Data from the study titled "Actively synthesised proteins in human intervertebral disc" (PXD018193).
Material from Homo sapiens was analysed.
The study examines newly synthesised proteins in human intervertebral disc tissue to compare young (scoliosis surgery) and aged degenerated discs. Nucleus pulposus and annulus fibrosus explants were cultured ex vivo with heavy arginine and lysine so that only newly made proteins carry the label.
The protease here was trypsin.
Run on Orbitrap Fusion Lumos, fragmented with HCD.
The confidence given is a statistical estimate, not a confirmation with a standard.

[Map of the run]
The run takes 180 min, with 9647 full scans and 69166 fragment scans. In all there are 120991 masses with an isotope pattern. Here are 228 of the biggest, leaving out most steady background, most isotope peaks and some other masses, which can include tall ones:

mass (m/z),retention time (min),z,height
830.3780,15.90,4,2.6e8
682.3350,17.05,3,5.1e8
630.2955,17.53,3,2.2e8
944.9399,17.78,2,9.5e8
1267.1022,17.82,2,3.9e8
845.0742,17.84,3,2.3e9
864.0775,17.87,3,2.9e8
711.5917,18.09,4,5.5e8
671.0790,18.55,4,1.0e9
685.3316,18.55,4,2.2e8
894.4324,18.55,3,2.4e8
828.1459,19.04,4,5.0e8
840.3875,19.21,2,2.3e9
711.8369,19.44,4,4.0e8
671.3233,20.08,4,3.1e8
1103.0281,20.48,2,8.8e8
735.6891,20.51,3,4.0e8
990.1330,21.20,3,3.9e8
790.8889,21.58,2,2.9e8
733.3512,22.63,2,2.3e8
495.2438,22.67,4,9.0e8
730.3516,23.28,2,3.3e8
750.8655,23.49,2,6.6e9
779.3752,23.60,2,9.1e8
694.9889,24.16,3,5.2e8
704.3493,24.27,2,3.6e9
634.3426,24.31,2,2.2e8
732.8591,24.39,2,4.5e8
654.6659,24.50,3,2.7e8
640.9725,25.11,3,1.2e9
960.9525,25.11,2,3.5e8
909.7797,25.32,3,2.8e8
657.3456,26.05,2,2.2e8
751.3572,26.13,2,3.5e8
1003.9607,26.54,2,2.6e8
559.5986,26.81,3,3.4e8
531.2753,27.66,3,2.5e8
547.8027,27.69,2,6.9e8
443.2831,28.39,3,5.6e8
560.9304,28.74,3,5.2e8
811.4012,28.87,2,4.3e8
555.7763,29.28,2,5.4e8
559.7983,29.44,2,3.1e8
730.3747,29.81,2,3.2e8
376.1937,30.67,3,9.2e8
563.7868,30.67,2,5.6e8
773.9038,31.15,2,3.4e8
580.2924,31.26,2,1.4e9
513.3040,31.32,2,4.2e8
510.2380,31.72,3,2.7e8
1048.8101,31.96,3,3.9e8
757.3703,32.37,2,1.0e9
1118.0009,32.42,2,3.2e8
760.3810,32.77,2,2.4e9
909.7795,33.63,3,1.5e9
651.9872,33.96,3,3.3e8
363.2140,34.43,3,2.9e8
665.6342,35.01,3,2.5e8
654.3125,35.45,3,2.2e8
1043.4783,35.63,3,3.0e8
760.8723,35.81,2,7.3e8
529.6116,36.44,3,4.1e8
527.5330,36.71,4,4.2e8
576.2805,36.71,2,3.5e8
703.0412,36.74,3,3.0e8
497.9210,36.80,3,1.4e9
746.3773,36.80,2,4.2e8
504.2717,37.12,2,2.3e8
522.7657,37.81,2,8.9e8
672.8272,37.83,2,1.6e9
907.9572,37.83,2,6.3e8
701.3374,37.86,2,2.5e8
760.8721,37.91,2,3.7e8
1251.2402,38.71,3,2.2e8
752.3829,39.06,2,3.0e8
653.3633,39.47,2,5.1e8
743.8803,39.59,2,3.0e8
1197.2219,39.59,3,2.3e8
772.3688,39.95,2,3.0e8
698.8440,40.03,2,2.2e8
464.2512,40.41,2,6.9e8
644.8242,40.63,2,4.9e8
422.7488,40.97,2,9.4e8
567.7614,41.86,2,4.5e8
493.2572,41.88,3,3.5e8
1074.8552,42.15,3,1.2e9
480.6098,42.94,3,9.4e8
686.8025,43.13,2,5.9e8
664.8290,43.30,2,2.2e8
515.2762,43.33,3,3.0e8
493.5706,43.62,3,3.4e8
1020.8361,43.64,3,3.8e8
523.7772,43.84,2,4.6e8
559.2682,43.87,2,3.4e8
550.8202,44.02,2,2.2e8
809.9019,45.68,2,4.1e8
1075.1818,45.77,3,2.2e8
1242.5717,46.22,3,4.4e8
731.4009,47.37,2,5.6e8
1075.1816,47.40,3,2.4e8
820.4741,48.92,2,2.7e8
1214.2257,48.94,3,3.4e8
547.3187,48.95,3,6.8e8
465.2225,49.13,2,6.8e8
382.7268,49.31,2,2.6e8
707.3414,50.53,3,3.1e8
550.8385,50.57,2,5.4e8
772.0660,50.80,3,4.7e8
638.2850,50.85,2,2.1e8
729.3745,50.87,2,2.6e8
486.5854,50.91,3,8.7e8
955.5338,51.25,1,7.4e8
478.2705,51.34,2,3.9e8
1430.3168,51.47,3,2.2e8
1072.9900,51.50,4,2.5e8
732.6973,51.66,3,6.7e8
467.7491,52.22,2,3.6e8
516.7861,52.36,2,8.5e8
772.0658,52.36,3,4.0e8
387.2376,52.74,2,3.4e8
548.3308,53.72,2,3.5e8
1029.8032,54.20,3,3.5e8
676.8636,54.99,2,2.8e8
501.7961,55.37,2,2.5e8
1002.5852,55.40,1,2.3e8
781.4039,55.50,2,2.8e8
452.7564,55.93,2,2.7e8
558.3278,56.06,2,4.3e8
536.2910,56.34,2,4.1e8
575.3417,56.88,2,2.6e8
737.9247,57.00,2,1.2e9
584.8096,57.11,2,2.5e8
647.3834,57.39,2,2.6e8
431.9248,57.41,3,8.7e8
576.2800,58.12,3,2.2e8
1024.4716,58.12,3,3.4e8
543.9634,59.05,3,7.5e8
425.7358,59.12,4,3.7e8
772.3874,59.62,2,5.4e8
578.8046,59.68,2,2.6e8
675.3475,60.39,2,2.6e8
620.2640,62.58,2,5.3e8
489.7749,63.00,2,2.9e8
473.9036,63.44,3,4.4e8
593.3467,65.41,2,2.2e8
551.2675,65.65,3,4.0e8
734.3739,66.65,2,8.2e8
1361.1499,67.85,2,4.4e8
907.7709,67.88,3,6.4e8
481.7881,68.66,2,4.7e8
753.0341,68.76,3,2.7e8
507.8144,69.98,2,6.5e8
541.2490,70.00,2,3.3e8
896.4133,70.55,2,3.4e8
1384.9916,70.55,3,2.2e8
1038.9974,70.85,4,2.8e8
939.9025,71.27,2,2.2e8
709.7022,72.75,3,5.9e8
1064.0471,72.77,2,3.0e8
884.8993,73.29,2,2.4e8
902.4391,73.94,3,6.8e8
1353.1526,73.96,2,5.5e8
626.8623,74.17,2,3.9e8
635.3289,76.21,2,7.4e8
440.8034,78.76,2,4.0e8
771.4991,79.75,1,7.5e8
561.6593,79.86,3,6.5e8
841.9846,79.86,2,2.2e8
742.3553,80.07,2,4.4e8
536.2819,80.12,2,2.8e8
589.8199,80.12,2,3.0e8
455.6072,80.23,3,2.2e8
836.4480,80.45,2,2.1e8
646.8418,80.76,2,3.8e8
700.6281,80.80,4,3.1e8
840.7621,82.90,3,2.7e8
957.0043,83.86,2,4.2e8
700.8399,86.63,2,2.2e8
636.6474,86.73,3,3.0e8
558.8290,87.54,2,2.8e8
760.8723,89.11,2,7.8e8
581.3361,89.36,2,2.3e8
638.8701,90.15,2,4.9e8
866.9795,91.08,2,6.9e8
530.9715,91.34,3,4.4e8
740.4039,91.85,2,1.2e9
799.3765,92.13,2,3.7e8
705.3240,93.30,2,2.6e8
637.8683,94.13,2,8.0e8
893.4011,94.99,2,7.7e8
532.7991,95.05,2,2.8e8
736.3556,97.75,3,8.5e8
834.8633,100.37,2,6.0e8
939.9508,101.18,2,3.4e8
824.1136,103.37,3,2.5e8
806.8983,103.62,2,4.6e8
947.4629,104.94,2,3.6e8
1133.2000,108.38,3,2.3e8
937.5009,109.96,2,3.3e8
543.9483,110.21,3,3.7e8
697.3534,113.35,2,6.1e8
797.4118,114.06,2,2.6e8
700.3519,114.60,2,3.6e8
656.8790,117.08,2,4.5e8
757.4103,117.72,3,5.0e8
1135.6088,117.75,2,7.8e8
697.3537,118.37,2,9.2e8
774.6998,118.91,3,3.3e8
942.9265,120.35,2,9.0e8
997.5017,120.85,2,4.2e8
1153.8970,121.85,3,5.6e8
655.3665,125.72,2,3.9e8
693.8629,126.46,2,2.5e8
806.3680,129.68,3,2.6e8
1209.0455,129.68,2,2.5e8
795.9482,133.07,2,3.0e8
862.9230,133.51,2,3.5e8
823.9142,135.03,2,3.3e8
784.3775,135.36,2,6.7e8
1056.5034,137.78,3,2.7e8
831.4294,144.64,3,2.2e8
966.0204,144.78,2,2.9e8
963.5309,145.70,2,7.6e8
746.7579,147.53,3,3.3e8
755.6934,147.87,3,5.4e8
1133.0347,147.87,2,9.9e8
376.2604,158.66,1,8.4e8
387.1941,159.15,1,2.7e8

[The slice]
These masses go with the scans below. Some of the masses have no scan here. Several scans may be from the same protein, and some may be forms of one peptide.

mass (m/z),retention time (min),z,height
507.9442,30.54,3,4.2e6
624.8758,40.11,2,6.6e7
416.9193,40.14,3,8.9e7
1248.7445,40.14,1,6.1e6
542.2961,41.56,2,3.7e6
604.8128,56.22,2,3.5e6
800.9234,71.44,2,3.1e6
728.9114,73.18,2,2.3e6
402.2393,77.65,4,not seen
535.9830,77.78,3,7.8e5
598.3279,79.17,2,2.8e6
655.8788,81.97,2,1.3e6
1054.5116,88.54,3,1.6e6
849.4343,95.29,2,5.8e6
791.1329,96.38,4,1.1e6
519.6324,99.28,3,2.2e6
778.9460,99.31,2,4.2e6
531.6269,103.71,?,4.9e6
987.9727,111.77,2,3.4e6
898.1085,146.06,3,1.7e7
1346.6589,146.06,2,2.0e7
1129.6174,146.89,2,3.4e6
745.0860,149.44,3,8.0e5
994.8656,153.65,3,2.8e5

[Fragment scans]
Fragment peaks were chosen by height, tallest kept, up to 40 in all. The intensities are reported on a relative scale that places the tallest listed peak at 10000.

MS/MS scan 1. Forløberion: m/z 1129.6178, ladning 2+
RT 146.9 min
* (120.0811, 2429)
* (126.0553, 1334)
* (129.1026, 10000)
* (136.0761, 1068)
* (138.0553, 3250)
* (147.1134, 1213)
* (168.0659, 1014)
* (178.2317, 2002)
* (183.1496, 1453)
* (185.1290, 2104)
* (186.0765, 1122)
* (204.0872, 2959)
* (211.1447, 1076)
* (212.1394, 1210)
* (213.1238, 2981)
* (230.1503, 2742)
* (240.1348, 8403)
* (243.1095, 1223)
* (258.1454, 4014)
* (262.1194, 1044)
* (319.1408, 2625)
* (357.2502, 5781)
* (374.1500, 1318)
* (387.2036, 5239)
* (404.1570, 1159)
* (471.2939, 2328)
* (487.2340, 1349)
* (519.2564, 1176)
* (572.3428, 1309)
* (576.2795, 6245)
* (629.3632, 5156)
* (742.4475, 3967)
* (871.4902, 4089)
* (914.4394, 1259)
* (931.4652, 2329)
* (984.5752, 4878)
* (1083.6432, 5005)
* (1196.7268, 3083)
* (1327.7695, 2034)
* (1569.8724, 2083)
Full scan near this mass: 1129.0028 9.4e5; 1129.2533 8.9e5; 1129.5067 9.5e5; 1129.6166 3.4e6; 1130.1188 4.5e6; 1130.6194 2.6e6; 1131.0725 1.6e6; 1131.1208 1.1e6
ID: [Carbamidomethyl]-VTFNGLNQMIVIELGTNPLK (likely, 70%) or anything else (long shot, 30%)
Protein: Decorin (DCN, P07585), if the peptide is right
What each peak is:
147.1134 → y1 +K
357.2502 → y3 +PL
471.2939 → y4 +N
572.3428 → y5 +T
629.3632 → y6 +G
742.4475 → y7 +L
871.4902 → y8 +E
984.5752 → y9 +I
1083.6432 → y10 +V
1196.7268 → y11 +I
1327.7695 → y12 +M
1569.8724 → y14 +NQ
258.1454 → b2 +[Carbamidomethyl]-VT
519.2564 → b4 +FN
576.2795 → b5 +G
931.4652 → b8 +LNQ
240.1348 → b2-H2O
387.2036 → b3-H2O
914.4394 → b8-NH3
129.1026 → a1
230.1503 → a2
183.1496 → int PL-CO
211.1447 → int PL
243.1095 → int NQ
262.1194 → int FN
319.1408 → int FNG
374.1500 → int NQM
487.2340 → int LNQM
120.0811 → imm(F)

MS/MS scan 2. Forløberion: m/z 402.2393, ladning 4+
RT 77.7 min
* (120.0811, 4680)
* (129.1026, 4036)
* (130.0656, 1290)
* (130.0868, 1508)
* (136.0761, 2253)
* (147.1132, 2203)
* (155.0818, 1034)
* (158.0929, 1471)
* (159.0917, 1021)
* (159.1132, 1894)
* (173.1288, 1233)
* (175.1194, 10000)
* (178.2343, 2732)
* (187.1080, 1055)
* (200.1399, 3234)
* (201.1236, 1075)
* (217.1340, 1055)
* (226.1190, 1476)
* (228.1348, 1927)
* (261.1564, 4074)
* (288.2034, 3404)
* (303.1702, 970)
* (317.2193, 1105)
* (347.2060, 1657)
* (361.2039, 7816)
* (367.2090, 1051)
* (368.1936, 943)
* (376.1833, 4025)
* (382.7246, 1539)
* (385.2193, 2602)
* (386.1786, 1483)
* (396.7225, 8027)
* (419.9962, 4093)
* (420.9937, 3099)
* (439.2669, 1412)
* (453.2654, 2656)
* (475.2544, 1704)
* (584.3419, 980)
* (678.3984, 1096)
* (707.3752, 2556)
ID: NLKN[Deamidated]LHALILVN[Deamidated]NK (likely, 65%) or N[Deamidated]LKNLHALILVN[Deamidated]NK (long shot, 25%) or NLKN[Deamidated]LHALILVNN[Deamidated]K (long shot, 5%)
Protein: Decorin (DCN, P07585)
What each peak is (top candidate):
147.1132 → y1 +K
261.1564 → y2 +N
376.1833 → y3 +N[Deamidated]
475.2544 → y4 +V
228.1348 → b2 +NL
584.3419 → b5 +KN[Deamidated]L
361.2039 → b6^2 +H
396.7225 → b7^2 +A
453.2654 → b8^2 +L
129.1026 → y1-H2O
130.0868 → y1-NH3
200.1399 → a2

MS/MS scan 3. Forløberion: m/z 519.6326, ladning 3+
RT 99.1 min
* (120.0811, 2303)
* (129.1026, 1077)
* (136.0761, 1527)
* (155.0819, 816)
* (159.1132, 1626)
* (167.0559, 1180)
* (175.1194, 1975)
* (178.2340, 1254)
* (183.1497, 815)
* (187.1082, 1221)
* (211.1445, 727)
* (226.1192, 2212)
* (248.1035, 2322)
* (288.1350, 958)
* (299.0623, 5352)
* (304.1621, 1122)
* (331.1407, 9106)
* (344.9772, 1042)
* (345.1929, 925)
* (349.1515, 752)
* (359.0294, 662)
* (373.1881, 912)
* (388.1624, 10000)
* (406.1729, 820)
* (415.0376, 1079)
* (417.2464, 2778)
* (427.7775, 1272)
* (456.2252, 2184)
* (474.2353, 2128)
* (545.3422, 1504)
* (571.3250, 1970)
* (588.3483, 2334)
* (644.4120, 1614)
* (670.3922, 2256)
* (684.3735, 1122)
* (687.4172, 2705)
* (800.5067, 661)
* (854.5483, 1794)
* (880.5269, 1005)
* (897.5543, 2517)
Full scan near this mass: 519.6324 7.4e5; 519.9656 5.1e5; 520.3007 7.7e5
ID: VSPGAFTPLVK[Carbamyl]LER (very likely, 85%) or anything else (long shot, 15%)
Protein: Decorin (DCN, P07585)
What each peak is:
175.1194 → y1 +R
304.1621 → y2 +E
417.2464 → y3 +L
588.3483 → y4 +K[Carbamyl]
687.4172 → y5 +V
800.5067 → y6 +L
897.5543 → y7 +P
187.1082 → b2 +VS
571.3250 → y4-NH3
670.3922 → y5-NH3
880.5269 → y7-NH3
159.1132 → a2
226.1192 → int PGA
373.1881 → int PGAF
474.2353 → int PGAFT
120.0811 → imm(F)

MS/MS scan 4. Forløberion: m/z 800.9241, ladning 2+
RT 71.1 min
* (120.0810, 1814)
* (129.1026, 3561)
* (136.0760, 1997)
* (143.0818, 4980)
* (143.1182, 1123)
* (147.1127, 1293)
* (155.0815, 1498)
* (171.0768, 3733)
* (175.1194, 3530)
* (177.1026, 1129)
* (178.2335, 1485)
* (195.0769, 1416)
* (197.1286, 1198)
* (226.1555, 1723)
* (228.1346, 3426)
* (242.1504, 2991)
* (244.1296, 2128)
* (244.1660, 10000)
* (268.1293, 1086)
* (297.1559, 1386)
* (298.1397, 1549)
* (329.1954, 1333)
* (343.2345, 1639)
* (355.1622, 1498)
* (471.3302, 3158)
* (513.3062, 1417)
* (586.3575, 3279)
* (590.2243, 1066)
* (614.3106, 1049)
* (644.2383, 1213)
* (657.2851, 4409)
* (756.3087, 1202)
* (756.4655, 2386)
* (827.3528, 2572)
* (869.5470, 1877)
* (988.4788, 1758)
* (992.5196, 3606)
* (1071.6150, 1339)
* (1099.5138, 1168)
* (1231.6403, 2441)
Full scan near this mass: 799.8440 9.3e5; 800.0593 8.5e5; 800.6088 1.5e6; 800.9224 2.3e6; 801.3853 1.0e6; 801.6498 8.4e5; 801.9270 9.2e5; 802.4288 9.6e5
ID: [Carbamyl]-VVQC[Carbamidomethyl]SDLGLDKVPK (very likely, 85%) or anything else (long shot, 15%)
Protein: Decorin (DCN, P07585)
What each peak is:
147.1127 → y1 +K
244.1660 → y2 +P
343.2345 → y3 +V
471.3302 → y4 +K
586.3575 → y5 +D
756.4655 → y7 +GL
869.5470 → y8 +L
1071.6150 → y10 +SD
1231.6403 → y11 +C[Carbamidomethyl]
143.0818 → b1 +[Carbamyl]-V
242.1504 → b2 +V
129.1026 → y1-H2O
226.1555 → y2-H2O

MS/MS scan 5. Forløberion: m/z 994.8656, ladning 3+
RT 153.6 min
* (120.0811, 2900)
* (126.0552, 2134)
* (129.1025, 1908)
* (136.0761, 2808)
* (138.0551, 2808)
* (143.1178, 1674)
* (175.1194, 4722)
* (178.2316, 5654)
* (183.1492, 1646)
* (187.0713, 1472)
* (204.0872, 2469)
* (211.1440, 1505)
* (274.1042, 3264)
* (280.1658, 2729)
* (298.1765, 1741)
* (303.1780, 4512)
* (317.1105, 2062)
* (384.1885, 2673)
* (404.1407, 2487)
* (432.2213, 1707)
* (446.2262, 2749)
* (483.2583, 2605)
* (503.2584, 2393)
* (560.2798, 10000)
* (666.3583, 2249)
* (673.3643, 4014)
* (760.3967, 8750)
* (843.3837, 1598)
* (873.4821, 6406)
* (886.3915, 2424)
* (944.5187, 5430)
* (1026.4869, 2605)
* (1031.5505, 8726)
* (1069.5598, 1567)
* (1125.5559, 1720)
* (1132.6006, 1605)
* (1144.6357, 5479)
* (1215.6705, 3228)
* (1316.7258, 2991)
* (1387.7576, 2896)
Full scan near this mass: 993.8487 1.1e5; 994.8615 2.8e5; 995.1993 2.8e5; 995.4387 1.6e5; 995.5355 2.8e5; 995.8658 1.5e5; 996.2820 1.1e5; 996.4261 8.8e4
ID: [Carbamyl]-SGESPTANVLLSPLSVATALSALSLGAEQR (toss-up, 50%) or anything else (toss-up, 50%)
Protein: Pigment epithelium-derived factor (SERPINF1, Q95121, Bos taurus), a common contaminant, if the peptide is right
What each peak is:
175.1194 → y1 +R
303.1780 → y2 +Q
432.2213 → y3 +E
503.2584 → y4 +A
560.2798 → y5 +G
673.3643 → y6 +L
760.3967 → y7 +S
873.4821 → y8 +L
944.5187 → y9 +A
1031.5505 → y10 +S
1144.6357 → y11 +L
1215.6705 → y12 +A
1316.7258 → y13 +T
1387.7576 → y14 +A
317.1105 → b3 +[Carbamyl]-SGE
404.1407 → b4 +S
886.3915 → b9
183.1492 → int PL-CO
187.0713 → int GE
211.1440 → int PL
274.1042 → int GES
280.1658 → int LSP-H2O
298.1765 → int LSP
384.1885 → int PTAN
483.2583 → int PTANV

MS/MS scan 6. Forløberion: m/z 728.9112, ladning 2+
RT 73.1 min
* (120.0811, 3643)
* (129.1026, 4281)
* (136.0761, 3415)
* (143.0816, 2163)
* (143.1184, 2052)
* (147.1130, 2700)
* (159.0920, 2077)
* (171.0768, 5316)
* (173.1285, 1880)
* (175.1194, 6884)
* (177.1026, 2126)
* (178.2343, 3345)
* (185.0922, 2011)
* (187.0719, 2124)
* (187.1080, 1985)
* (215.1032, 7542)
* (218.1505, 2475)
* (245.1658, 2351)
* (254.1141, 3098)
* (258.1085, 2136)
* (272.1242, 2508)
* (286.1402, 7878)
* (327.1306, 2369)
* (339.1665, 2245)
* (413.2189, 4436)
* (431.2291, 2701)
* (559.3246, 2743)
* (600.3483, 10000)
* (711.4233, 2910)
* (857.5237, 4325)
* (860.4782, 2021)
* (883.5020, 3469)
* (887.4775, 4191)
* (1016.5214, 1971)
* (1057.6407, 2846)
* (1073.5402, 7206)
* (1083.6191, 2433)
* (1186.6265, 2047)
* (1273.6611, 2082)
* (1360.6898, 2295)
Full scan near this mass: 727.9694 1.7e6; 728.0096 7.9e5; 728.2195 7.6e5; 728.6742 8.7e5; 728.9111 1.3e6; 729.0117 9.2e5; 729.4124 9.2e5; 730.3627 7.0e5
ID: not identified

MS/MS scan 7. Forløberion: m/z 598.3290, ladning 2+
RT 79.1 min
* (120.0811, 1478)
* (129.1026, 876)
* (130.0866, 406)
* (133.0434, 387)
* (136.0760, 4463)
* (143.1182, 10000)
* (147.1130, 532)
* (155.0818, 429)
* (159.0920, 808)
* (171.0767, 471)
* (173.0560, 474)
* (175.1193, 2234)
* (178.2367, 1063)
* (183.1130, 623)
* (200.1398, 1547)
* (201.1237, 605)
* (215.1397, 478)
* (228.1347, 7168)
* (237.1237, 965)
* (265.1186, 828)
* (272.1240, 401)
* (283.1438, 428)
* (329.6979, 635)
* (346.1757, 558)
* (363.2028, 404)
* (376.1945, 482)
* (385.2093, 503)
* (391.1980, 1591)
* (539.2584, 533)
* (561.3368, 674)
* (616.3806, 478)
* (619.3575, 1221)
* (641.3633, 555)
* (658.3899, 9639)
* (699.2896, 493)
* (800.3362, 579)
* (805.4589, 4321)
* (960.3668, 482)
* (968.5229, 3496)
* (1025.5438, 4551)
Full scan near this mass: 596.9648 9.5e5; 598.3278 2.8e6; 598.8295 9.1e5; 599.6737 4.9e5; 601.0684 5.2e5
ID: [Carbamidomethyl]-LGYFPSSIVR (very likely, 85%) or anything else (long shot, 15%)
Protein: Melanoma-derived growth regulatory protein (MIA, Q16674)
What each peak is:
175.1193 → y1 +R
561.3368 → y5
658.3899 → y6 +P
329.6979 → y6^2
805.4589 → y7 +F
968.5229 → y8 +Y
1025.5438 → y9 +G
228.1347 → b2 +[Carbamidomethyl]-LG
391.1980 → b3 +Y
641.3633 → y6-NH3
143.1182 → a1
200.1398 → a2
363.2028 → a3
183.1130 → int SI-H2O
201.1237 → int SI
272.1240 → int PSS
385.2093 → int PSSI
120.0811 → imm(F)
136.0760 → imm(Y)

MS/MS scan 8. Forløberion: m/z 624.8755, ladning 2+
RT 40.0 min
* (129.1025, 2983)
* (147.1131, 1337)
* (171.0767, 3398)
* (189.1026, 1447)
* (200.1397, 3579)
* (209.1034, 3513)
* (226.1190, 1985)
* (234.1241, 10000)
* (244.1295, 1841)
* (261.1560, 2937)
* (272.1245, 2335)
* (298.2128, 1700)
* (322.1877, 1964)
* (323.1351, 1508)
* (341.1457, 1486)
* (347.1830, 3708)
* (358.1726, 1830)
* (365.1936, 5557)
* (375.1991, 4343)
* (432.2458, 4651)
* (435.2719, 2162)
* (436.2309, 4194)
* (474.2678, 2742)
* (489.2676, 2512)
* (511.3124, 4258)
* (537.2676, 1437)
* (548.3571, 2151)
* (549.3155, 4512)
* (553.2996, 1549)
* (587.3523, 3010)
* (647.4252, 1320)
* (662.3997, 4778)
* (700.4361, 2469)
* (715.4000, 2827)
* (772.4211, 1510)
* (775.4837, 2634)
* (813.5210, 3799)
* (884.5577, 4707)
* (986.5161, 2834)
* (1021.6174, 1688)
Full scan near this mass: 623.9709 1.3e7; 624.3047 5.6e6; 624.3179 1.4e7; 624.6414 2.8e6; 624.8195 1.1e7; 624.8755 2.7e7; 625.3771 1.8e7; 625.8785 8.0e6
ID: NLHALILVNNK (near certain, 99%)
Protein: Decorin (DCN, P07585)
What each peak is:
147.1131 → y1 +K
261.1560 → y2 +N
375.1991 → y3 +N
474.2678 → y4 +V
587.3523 → y5 +L
700.4361 → y6 +I
813.5210 → y7 +L
884.5577 → y8 +A
1021.6174 → y9 +H
511.3124 → y9^2
365.1936 → b3 +NLH
436.2309 → b4 +A
549.3155 → b5 +L
662.3997 → b6 +I
775.4837 → b7 +L
129.1025 → y1-H2O
244.1295 → y2-NH3
358.1726 → y3-NH3
347.1830 → b3-H2O
200.1397 → a2
209.1034 → int HA
298.2128 → int ALI
322.1877 → int LHA
435.2719 → int LHAL

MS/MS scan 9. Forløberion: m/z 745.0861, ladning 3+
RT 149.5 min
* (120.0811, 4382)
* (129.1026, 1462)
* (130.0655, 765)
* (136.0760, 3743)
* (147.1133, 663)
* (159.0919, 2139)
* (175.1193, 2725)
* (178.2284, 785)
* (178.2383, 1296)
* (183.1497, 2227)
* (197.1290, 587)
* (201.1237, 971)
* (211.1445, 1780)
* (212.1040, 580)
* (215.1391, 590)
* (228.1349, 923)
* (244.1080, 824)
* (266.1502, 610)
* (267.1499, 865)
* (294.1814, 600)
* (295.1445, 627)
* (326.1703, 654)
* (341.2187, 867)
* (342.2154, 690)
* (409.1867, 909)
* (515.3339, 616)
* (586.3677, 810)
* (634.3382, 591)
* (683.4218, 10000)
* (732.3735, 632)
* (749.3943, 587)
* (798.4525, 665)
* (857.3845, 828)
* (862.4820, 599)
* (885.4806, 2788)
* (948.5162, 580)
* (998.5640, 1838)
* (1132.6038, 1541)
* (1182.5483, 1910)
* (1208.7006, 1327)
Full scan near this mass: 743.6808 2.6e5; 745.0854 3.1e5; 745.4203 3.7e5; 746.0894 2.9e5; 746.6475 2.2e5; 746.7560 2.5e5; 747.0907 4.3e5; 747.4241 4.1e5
ID: FFNLQVLYPLLSDPALNLR (near certain, 99%)
Protein: Carbohydrate sulfotransferase 6 (CHST6, Q9GZX3) (or a close relative)
What each peak is:
175.1193 → y1 +R
515.3339 → y4 +LNL
586.3677 → y5 +A
683.4218 → y6 +P
342.2154 → y6^2
798.4525 → y7 +D
885.4806 → y8 +S
998.5640 → y9 +L
1208.7006 → y11 +PL
295.1445 → b2 +FF
409.1867 → b3 +N
749.3943 → b6 +LQV
862.4820 → b7 +L
732.3735 → b6-NH3
267.1499 → a2
183.1497 → int PL-CO
201.1237 → int LS
211.1445 → int PL
228.1349 → int NL
341.2187 → int LQV
120.0811 → imm(F)
136.0760 → imm(Y)

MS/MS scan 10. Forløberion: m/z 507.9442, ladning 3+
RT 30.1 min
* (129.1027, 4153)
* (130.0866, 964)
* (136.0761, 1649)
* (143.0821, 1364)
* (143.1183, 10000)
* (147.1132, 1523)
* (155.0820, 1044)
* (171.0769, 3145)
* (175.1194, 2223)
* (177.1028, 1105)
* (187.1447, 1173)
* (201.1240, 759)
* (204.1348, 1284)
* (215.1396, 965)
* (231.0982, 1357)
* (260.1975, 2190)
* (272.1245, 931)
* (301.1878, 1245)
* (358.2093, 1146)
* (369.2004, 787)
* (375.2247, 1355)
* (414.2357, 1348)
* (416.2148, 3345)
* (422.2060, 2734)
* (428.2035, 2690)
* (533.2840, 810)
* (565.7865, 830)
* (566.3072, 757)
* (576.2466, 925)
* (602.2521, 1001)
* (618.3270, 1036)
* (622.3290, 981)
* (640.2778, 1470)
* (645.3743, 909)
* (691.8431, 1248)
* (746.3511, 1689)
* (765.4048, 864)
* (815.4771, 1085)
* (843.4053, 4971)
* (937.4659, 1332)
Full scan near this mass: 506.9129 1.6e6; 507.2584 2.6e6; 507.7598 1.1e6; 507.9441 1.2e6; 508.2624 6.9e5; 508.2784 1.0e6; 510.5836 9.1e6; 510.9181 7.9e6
ID: ITEIKDGDFKN[Deamidated]LK (near certain, 99%)
Protein: Decorin (DCN, P07585)
What each peak is:
147.1132 → y1 +K
260.1975 → y2 +L
375.2247 → y3 +N[Deamidated]
937.4659 → y8
533.2840 → y9^2 +K
215.1396 → b2 +IT
129.1027 → y1-H2O
130.0866 → y1-NH3
565.7865 → b10-NH3^2
187.1447 → a2
414.2357 → int IKDG

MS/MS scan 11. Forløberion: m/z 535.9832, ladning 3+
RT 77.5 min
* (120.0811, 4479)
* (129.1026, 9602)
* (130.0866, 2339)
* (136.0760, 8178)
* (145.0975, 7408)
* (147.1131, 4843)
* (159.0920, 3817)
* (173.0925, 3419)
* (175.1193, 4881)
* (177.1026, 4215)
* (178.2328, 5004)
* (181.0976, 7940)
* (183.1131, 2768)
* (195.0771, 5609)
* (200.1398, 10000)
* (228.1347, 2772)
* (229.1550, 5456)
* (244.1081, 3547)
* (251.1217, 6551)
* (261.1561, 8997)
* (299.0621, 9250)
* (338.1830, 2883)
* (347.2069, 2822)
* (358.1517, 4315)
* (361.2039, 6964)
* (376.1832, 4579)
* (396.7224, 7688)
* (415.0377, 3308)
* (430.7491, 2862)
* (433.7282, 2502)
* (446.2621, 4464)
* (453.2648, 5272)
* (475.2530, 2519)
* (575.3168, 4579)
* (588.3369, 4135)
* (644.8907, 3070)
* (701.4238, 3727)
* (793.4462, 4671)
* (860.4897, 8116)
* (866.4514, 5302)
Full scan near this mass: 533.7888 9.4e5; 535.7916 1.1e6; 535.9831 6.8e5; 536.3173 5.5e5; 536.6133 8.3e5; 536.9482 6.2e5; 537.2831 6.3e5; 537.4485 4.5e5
ID: NLKN[Deamidated]LHALILVN[Deamidated]NK (likely, 75%) or NLKN[Deamidated]LHALILVNN[Deamidated]K (long shot, 10%) or N[Deamidated]LKNLHALILVN[Deamidated]NK (long shot, 5%)
Protein: Decorin (DCN, P07585)
What each peak is (top candidate):
147.1131 → y1 +K
261.1561 → y2 +N
376.1832 → y3 +N[Deamidated]
475.2530 → y4 +V
588.3369 → y5 +L
701.4238 → y6 +I
228.1347 → b2 +NL
361.2039 → b6^2
396.7224 → b7^2 +A
453.2648 → b8^2 +L
129.1026 → y1-H2O
130.0866 → y1-NH3
200.1398 → a2

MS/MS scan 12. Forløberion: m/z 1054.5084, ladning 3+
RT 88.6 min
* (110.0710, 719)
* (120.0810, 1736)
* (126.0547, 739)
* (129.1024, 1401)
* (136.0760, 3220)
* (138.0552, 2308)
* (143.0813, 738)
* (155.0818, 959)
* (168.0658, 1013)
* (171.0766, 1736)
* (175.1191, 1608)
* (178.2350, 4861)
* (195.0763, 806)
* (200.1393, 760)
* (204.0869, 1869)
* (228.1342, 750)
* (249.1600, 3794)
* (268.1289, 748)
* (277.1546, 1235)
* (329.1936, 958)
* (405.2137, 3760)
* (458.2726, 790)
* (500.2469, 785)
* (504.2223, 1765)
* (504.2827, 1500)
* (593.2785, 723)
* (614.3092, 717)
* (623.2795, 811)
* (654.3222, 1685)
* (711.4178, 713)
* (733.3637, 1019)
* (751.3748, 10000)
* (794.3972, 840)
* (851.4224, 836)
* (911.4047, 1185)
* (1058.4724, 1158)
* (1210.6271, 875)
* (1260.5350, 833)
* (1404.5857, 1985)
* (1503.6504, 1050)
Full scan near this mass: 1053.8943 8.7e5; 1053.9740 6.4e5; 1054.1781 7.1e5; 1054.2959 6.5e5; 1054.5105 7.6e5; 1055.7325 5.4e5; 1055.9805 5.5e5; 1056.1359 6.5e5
ID: YIQVVYLHNNN[Deamidated]ISVVGSSDFC[Carbamidomethyl]PPGHN[Deamidated]TK (long shot, 25%) or YIQVVYLHN[Deamidated]NNISVVGSSDFC[Carbamidomethyl]PPGHN[Deamidated]TK (long shot, 25%) or YIQVVYLHNN[Deamidated]NISVVGSSDFC[Carbamidomethyl]PPGHN[Deamidated]TK (long shot, 25%) or YIQVVYLHNNNISVVGSSDFC[Carbamidomethyl]PPGHN[Deamidated]TK at M+1 (long shot, 5%) or anything else (long shot, 20%)
Protein: Decorin (DCN, P07585)
What each peak is (top candidate):
500.2469 → y4
654.3222 → y6 +PG
751.3748 → y7 +P
911.4047 → y8 +C[Carbamidomethyl]
1058.4724 → y9 +F
1260.5350 → y11 +SD
1404.5857 → y13 +GS
1503.6504 → y14 +V
277.1546 → b2 +YI
405.2137 → b3 +Q
504.2827 → b4 +V
129.1024 → y1-H2O
733.3637 → y7-H2O
614.3092 → b10-NH3^2
249.1600 → a2
155.0818 → int PG
200.1393 → int QV-CO
228.1342 → int QV
504.2223 → int PPGHN[Deamidated]
110.0710 → imm(H)
120.0810 → imm(F)
136.0760 → imm(Y)

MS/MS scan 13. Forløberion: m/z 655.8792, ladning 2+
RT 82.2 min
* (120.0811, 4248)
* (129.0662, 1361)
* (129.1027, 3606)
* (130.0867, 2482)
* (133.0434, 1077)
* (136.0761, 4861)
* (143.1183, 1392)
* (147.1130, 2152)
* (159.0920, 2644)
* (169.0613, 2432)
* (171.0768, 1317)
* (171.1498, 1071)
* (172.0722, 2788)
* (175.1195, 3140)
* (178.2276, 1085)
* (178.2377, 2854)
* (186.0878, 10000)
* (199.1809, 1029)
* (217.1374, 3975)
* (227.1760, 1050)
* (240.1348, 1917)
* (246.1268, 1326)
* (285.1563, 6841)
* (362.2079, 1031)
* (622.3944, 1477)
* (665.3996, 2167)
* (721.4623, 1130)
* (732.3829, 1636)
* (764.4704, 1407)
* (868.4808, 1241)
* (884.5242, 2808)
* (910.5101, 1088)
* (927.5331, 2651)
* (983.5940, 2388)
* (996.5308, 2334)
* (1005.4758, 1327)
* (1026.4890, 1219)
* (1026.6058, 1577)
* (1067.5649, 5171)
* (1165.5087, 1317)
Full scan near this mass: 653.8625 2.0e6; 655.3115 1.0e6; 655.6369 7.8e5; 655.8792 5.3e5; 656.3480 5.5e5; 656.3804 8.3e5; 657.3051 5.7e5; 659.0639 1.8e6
ID: GQVVYVFSK[Carbamyl]LK (very likely, 85%) or anything else (long shot, 15%)
Protein: Melanoma-derived growth regulatory protein (MIA, Q16674)
What each peak is:
147.1130 → y1 +K
665.3996 → y5
764.4704 → y6 +V
927.5331 → y7 +Y
1026.6058 → y8 +V
186.0878 → b2 +GQ
285.1563 → b3 +V
129.1027 → y1-H2O
130.0867 → y1-NH3
910.5101 → y7-NH3
169.0613 → b2-NH3
362.2079 → int VVY
120.0811 → imm(F)
136.0761 → imm(Y)

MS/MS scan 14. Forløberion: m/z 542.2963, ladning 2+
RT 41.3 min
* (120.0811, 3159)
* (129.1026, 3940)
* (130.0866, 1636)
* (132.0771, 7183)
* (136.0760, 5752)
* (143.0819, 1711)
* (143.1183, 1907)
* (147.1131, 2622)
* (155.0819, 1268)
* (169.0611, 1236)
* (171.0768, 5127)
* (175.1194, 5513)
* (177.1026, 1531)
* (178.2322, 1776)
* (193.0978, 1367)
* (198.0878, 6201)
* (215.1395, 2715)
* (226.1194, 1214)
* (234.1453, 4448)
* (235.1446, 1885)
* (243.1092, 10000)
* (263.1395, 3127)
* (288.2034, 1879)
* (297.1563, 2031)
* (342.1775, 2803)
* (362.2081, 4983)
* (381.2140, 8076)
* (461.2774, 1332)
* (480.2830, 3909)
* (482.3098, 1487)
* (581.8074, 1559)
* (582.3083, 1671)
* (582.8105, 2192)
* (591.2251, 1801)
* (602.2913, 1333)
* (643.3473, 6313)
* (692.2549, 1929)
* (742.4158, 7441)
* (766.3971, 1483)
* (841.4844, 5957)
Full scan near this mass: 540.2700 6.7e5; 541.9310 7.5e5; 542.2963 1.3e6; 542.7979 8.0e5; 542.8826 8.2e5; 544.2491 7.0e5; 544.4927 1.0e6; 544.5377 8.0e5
ID: [Carbamidomethyl]-GQVVYVFSK (likely, 70%) or anything else (long shot, 30%)
Protein: Melanoma-derived growth regulatory protein (MIA, Q16674), if the peptide is right
What each peak is:
147.1131 → y1 +K
234.1453 → y2 +S
381.2140 → y3 +F
480.2830 → y4 +V
643.3473 → y5 +Y
742.4158 → y6 +V
841.4844 → y7 +V
243.1092 → b2 +[Carbamidomethyl]-GQ
342.1775 → b3 +V
129.1026 → y1-H2O
130.0866 → y1-NH3
235.1446 → int VY-CO
263.1395 → int VY
362.2081 → int VVY
461.2774 → int VVYV
120.0811 → imm(F)
136.0760 → imm(Y)

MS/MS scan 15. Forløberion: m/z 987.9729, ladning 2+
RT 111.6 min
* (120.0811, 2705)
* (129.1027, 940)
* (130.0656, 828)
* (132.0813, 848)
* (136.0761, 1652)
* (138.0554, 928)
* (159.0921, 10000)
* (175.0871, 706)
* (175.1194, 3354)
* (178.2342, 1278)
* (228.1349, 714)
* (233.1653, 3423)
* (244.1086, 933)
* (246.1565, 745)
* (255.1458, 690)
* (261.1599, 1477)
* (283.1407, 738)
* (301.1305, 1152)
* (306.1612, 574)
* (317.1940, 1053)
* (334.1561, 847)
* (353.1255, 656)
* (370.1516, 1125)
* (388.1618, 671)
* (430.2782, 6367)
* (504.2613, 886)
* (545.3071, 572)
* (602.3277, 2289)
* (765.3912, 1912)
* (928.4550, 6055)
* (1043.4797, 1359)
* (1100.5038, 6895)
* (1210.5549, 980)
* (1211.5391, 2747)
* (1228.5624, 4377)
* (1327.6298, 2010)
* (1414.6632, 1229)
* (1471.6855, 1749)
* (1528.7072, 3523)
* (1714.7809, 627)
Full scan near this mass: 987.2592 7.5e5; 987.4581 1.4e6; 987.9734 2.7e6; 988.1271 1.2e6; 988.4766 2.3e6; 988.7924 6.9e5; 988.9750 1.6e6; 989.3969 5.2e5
ID: LFWGGSVQGDYYGDLAAR (near certain, 99%)
Protein: Melanoma-derived growth regulatory protein (MIA, Q16674)
What each peak is:
175.1194 → y1 +R
246.1565 → y2 +A
317.1940 → y3 +A
430.2782 → y4 +L
545.3071 → y5 +D
602.3277 → y6 +G
765.3912 → y7 +Y
928.4550 → y8 +Y
1043.4797 → y9 +D
1100.5038 → y10 +G
1228.5624 → y11 +Q
1327.6298 → y12 +V
1414.6632 → y13 +S
1471.6855 → y14 +G
1528.7072 → y15 +G
1714.7809 → y16 +W
261.1599 → b2 +LF
504.2613 → b4 +WG
1210.5549 → b11
1211.5391 → y11-NH3
233.1653 → a2
228.1349 → int VQ
244.1086 → int WG
301.1305 → int WGG
306.1612 → int FW-CO
334.1561 → int FW
388.1618 → int WGGS
120.0811 → imm(F)
136.0761 → imm(Y)
159.0921 → imm(W)

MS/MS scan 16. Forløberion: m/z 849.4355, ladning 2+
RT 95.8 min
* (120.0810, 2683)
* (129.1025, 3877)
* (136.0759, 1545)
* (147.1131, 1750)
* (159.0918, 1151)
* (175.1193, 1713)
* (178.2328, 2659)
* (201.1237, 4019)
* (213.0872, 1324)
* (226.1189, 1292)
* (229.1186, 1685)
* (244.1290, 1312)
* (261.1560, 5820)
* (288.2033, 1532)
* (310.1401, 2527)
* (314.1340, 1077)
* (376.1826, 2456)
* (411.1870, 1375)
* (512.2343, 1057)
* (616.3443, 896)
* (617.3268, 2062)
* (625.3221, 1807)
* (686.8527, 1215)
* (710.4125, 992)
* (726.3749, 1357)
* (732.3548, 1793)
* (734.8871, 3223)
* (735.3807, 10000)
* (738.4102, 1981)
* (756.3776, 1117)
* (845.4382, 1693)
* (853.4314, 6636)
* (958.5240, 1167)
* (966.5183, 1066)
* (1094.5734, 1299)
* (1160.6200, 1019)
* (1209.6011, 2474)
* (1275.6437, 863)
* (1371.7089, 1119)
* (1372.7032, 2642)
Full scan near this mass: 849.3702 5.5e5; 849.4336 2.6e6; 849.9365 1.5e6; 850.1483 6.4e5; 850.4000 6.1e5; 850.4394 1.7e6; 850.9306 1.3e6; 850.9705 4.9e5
ID: DLPPDTTLLDLQN[Deamidated]NK (near certain, 98%)
Protein: Decorin (DCN, P07585)
What each peak is:
147.1131 → y1 +K
261.1560 → y2 +N
376.1826 → y3 +N[Deamidated]
617.3268 → y5 +LQ
732.3548 → y6 +D
845.4382 → y7 +L
958.5240 → y8 +L
1160.6200 → y10 +TT
1275.6437 → y11 +D
1372.7032 → y12 +P
686.8527 → y12^2
735.3807 → y13^2 +P
229.1186 → b2 +DL
853.4314 → b8
966.5183 → b9 +L
129.1025 → y1-H2O
244.1290 → y2-NH3
726.3749 → y13-H2O^2
201.1237 → a2
213.0872 → int PD
310.1401 → int PPD
314.1340 → int PDT
411.1870 → int PPDT
512.2343 → int PPDTT
625.3221 → int PPDTTL

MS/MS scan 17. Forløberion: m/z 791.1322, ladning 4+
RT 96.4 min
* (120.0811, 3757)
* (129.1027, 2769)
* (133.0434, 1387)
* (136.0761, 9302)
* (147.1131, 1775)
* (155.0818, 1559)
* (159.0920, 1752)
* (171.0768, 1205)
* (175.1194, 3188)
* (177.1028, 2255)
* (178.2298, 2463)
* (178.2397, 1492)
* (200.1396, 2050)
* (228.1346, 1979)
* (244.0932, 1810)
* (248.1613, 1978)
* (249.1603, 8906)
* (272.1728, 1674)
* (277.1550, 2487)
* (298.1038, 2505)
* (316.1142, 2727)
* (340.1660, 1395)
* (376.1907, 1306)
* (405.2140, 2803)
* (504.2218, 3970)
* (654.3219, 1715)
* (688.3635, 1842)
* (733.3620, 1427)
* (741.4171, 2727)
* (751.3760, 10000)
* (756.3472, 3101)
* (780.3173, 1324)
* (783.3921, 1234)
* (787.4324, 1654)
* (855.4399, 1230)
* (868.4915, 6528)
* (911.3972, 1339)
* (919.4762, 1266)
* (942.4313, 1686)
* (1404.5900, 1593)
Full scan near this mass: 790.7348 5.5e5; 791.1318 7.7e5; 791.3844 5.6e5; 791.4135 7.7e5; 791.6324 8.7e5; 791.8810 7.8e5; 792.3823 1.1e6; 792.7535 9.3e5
ID: YIQVVYLHNNN[Deamidated]ISVVGSSDFC[Carbamidomethyl]PPGHN[Deamidated]TK (long shot, 30%) or YIQVVYLHNN[Deamidated]NISVVGSSDFC[Carbamidomethyl]PPGHN[Deamidated]TK (long shot, 25%) or YIQVVYLHN[Deamidated]NNISVVGSSDFC[Carbamidomethyl]PPGHN[Deamidated]TK (long shot, 25%) or anything else (long shot, 20%)
Protein: Decorin (DCN, P07585)
What each peak is (top candidate):
147.1131 → y1 +K
248.1613 → y2 +T
654.3219 → y6
751.3760 → y7 +P
376.1907 → y7^2
911.3972 → y8 +C[Carbamidomethyl]
1404.5900 → y13
277.1550 → b2 +YI
405.2140 → b3 +Q
129.1027 → y1-H2O
733.3620 → y7-H2O
249.1603 → a2
155.0818 → int PG
200.1396 → int QV-CO
228.1346 → int QV
504.2218 → int PPGHN[Deamidated]
120.0811 → imm(F)
133.0434 → imm(C(cam))
136.0761 → imm(Y)

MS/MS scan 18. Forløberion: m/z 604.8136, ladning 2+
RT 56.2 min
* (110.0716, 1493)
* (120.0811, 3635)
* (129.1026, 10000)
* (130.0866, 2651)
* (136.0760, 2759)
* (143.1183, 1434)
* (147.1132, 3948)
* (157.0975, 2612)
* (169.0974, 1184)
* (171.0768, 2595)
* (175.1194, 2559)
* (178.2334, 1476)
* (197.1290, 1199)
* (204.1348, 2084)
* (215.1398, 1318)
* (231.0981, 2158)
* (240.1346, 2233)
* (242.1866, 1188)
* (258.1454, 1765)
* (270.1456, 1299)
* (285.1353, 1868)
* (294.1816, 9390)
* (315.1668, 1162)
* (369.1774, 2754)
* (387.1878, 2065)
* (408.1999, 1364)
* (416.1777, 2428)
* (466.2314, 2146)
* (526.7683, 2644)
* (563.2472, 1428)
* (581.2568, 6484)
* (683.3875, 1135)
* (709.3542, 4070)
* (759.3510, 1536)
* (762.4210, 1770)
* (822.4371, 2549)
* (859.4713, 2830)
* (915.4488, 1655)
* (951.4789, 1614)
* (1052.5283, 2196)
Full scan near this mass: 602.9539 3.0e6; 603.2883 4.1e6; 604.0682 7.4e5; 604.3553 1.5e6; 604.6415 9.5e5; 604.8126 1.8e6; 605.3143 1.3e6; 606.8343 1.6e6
ID: [Carbamyl]-ITEIKDGDFK (very likely, 90%)
Protein: Decorin (DCN, P07585)
What each peak is:
147.1132 → y1 +K
294.1816 → y2 +F
466.2314 → y4 +GD
581.2568 → y5 +D
709.3542 → y6 +K
822.4371 → y7 +I
951.4789 → y8 +E
1052.5283 → y9 +T
526.7683 → y9^2
157.0975 → b1 +[Carbamyl]-I
258.1454 → b2 +T
387.1878 → b3 +E
915.4488 → b8
130.0866 → y1-NH3
563.2472 → y5-H2O
240.1346 → b2-H2O
369.1774 → b3-H2O
129.1026 → a1
231.0981 → int TE
242.1866 → int IK
416.1777 → int KDGD
120.0811 → imm(F)

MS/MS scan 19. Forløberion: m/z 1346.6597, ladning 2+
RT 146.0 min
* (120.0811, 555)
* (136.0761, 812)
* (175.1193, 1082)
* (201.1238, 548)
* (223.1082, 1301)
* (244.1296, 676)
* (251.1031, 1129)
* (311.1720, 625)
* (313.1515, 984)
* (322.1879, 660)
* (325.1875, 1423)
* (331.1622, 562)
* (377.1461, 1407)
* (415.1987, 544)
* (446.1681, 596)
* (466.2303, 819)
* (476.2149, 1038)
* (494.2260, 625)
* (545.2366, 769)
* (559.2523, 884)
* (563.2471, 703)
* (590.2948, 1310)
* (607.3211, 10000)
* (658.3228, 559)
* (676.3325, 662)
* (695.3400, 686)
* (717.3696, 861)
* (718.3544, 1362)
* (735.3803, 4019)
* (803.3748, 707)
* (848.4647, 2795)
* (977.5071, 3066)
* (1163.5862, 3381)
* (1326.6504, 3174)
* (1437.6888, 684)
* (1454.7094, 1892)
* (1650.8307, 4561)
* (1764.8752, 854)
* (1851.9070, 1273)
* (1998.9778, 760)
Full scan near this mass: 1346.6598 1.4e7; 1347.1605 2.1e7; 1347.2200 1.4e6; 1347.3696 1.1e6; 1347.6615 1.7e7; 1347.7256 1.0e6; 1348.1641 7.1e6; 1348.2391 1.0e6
ID: SYSGVSLFSNPVQYWEIQPSTFR (near certain, 99%)
Protein: Decorin (DCN, P07585)
What each peak is:
175.1193 → y1 +R
322.1879 → y2 +F
607.3211 → y5 +PST
735.3803 → y6 +Q
848.4647 → y7 +I
977.5071 → y8 +E
1163.5862 → y9 +W
1326.6504 → y10 +Y
1454.7094 → y11 +Q
1650.8307 → y13 +PV
1764.8752 → y14 +N
1851.9070 → y15 +S
1998.9778 → y16 +F
251.1031 → b2 +SY
494.2260 → b5 +SGV
590.2948 → y5-NH3
717.3696 → y6-H2O
718.3544 → y6-NH3
1437.6888 → y11-NH3
377.1461 → b4-H2O
476.2149 → b5-H2O
563.2471 → b6-H2O
676.3325 → b7-H2O
223.1082 → a2
466.2303 → a5
201.1238 → int SL
244.1296 → int SGV
311.1720 → int NPV
313.1515 → int QPS
325.1875 → int PVQ
331.1622 → int SGVS
803.3748 → int PVQYWE
120.0811 → imm(F)
136.0761 → imm(Y)

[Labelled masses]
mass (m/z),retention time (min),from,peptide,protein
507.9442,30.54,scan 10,ITEIKDGDFKN[Deamidated]LK,DCN
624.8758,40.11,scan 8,NLHALILVNNK,DCN
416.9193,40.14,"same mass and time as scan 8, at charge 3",NLHALILVNNK,DCN
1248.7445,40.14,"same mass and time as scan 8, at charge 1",NLHALILVNNK,DCN
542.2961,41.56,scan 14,[Carbamidomethyl]-GQVVYVFSK (uncertain),"MIA, if the peptide is right"
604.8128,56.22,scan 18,[Carbamyl]-ITEIKDGDFK,DCN
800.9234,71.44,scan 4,[Carbamyl]-VVQC[Carbamidomethyl]SDLGLDKVPK,DCN
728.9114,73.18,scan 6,no label,-
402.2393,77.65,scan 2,NLKN[Deamidated]LHALILVN[Deamidated]NK (site uncertain),DCN
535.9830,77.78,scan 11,NLKN[Deamidated]LHALILVN[Deamidated]NK (site uncertain),DCN
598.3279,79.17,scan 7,[Carbamidomethyl]-LGYFPSSIVR,MIA
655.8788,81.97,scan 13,GQVVYVFSK[Carbamyl]LK,MIA
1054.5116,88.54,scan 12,YIQVVYLHNNN[Deamidated]ISVVGSSDFC[Carbamidomethyl]PPGHN[Deamidated]TK (modification uncertain),DCN
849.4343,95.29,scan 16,DLPPDTTLLDLQN[Deamidated]NK,DCN
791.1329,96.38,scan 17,YIQVVYLHNNN[Deamidated]ISVVGSSDFC[Carbamidomethyl]PPGHN[Deamidated]TK (site uncertain),DCN
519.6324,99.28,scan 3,VSPGAFTPLVK[Carbamyl]LER,DCN
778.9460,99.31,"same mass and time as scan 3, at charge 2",VSPGAFTPLVK[Carbamyl]LER,DCN
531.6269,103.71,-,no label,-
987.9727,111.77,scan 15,LFWGGSVQGDYYGDLAAR,MIA
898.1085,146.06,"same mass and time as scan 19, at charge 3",SYSGVSLFSNPVQYWEIQPSTFR,DCN
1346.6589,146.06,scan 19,SYSGVSLFSNPVQYWEIQPSTFR,DCN
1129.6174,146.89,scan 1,[Carbamidomethyl]-VTFNGLNQMIVIELGTNPLK (uncertain),"DCN, if the peptide is right"
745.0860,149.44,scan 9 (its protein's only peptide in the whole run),FFNLQVLYPLLSDPALNLR,CHST6 (or a close relative) (rests on one peptide)
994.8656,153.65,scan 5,[Carbamyl]-SGESPTANVLLSPLSVATALSALSLGAEQR (uncertain),"SERPINF1 of Bos taurus, a contaminant, if the peptide is right"

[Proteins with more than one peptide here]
- Scans 2, 3, 4, 8, 10, 11, 12, 16, 17, 18 and 19: 9 peptides of Decorin (DCN, P07585). These scans cover residues 64-116, 120-133, 293-320 and 323-345 of its 359 residues. Scan 1 may belong here too.
- Scans 7, 13 and 15: 3 peptides of Melanoma-derived growth regulatory protein (MIA, Q16674). These scans cover residues 67-77 and 82-109 of its 131 residues. Scan 14 may belong here too.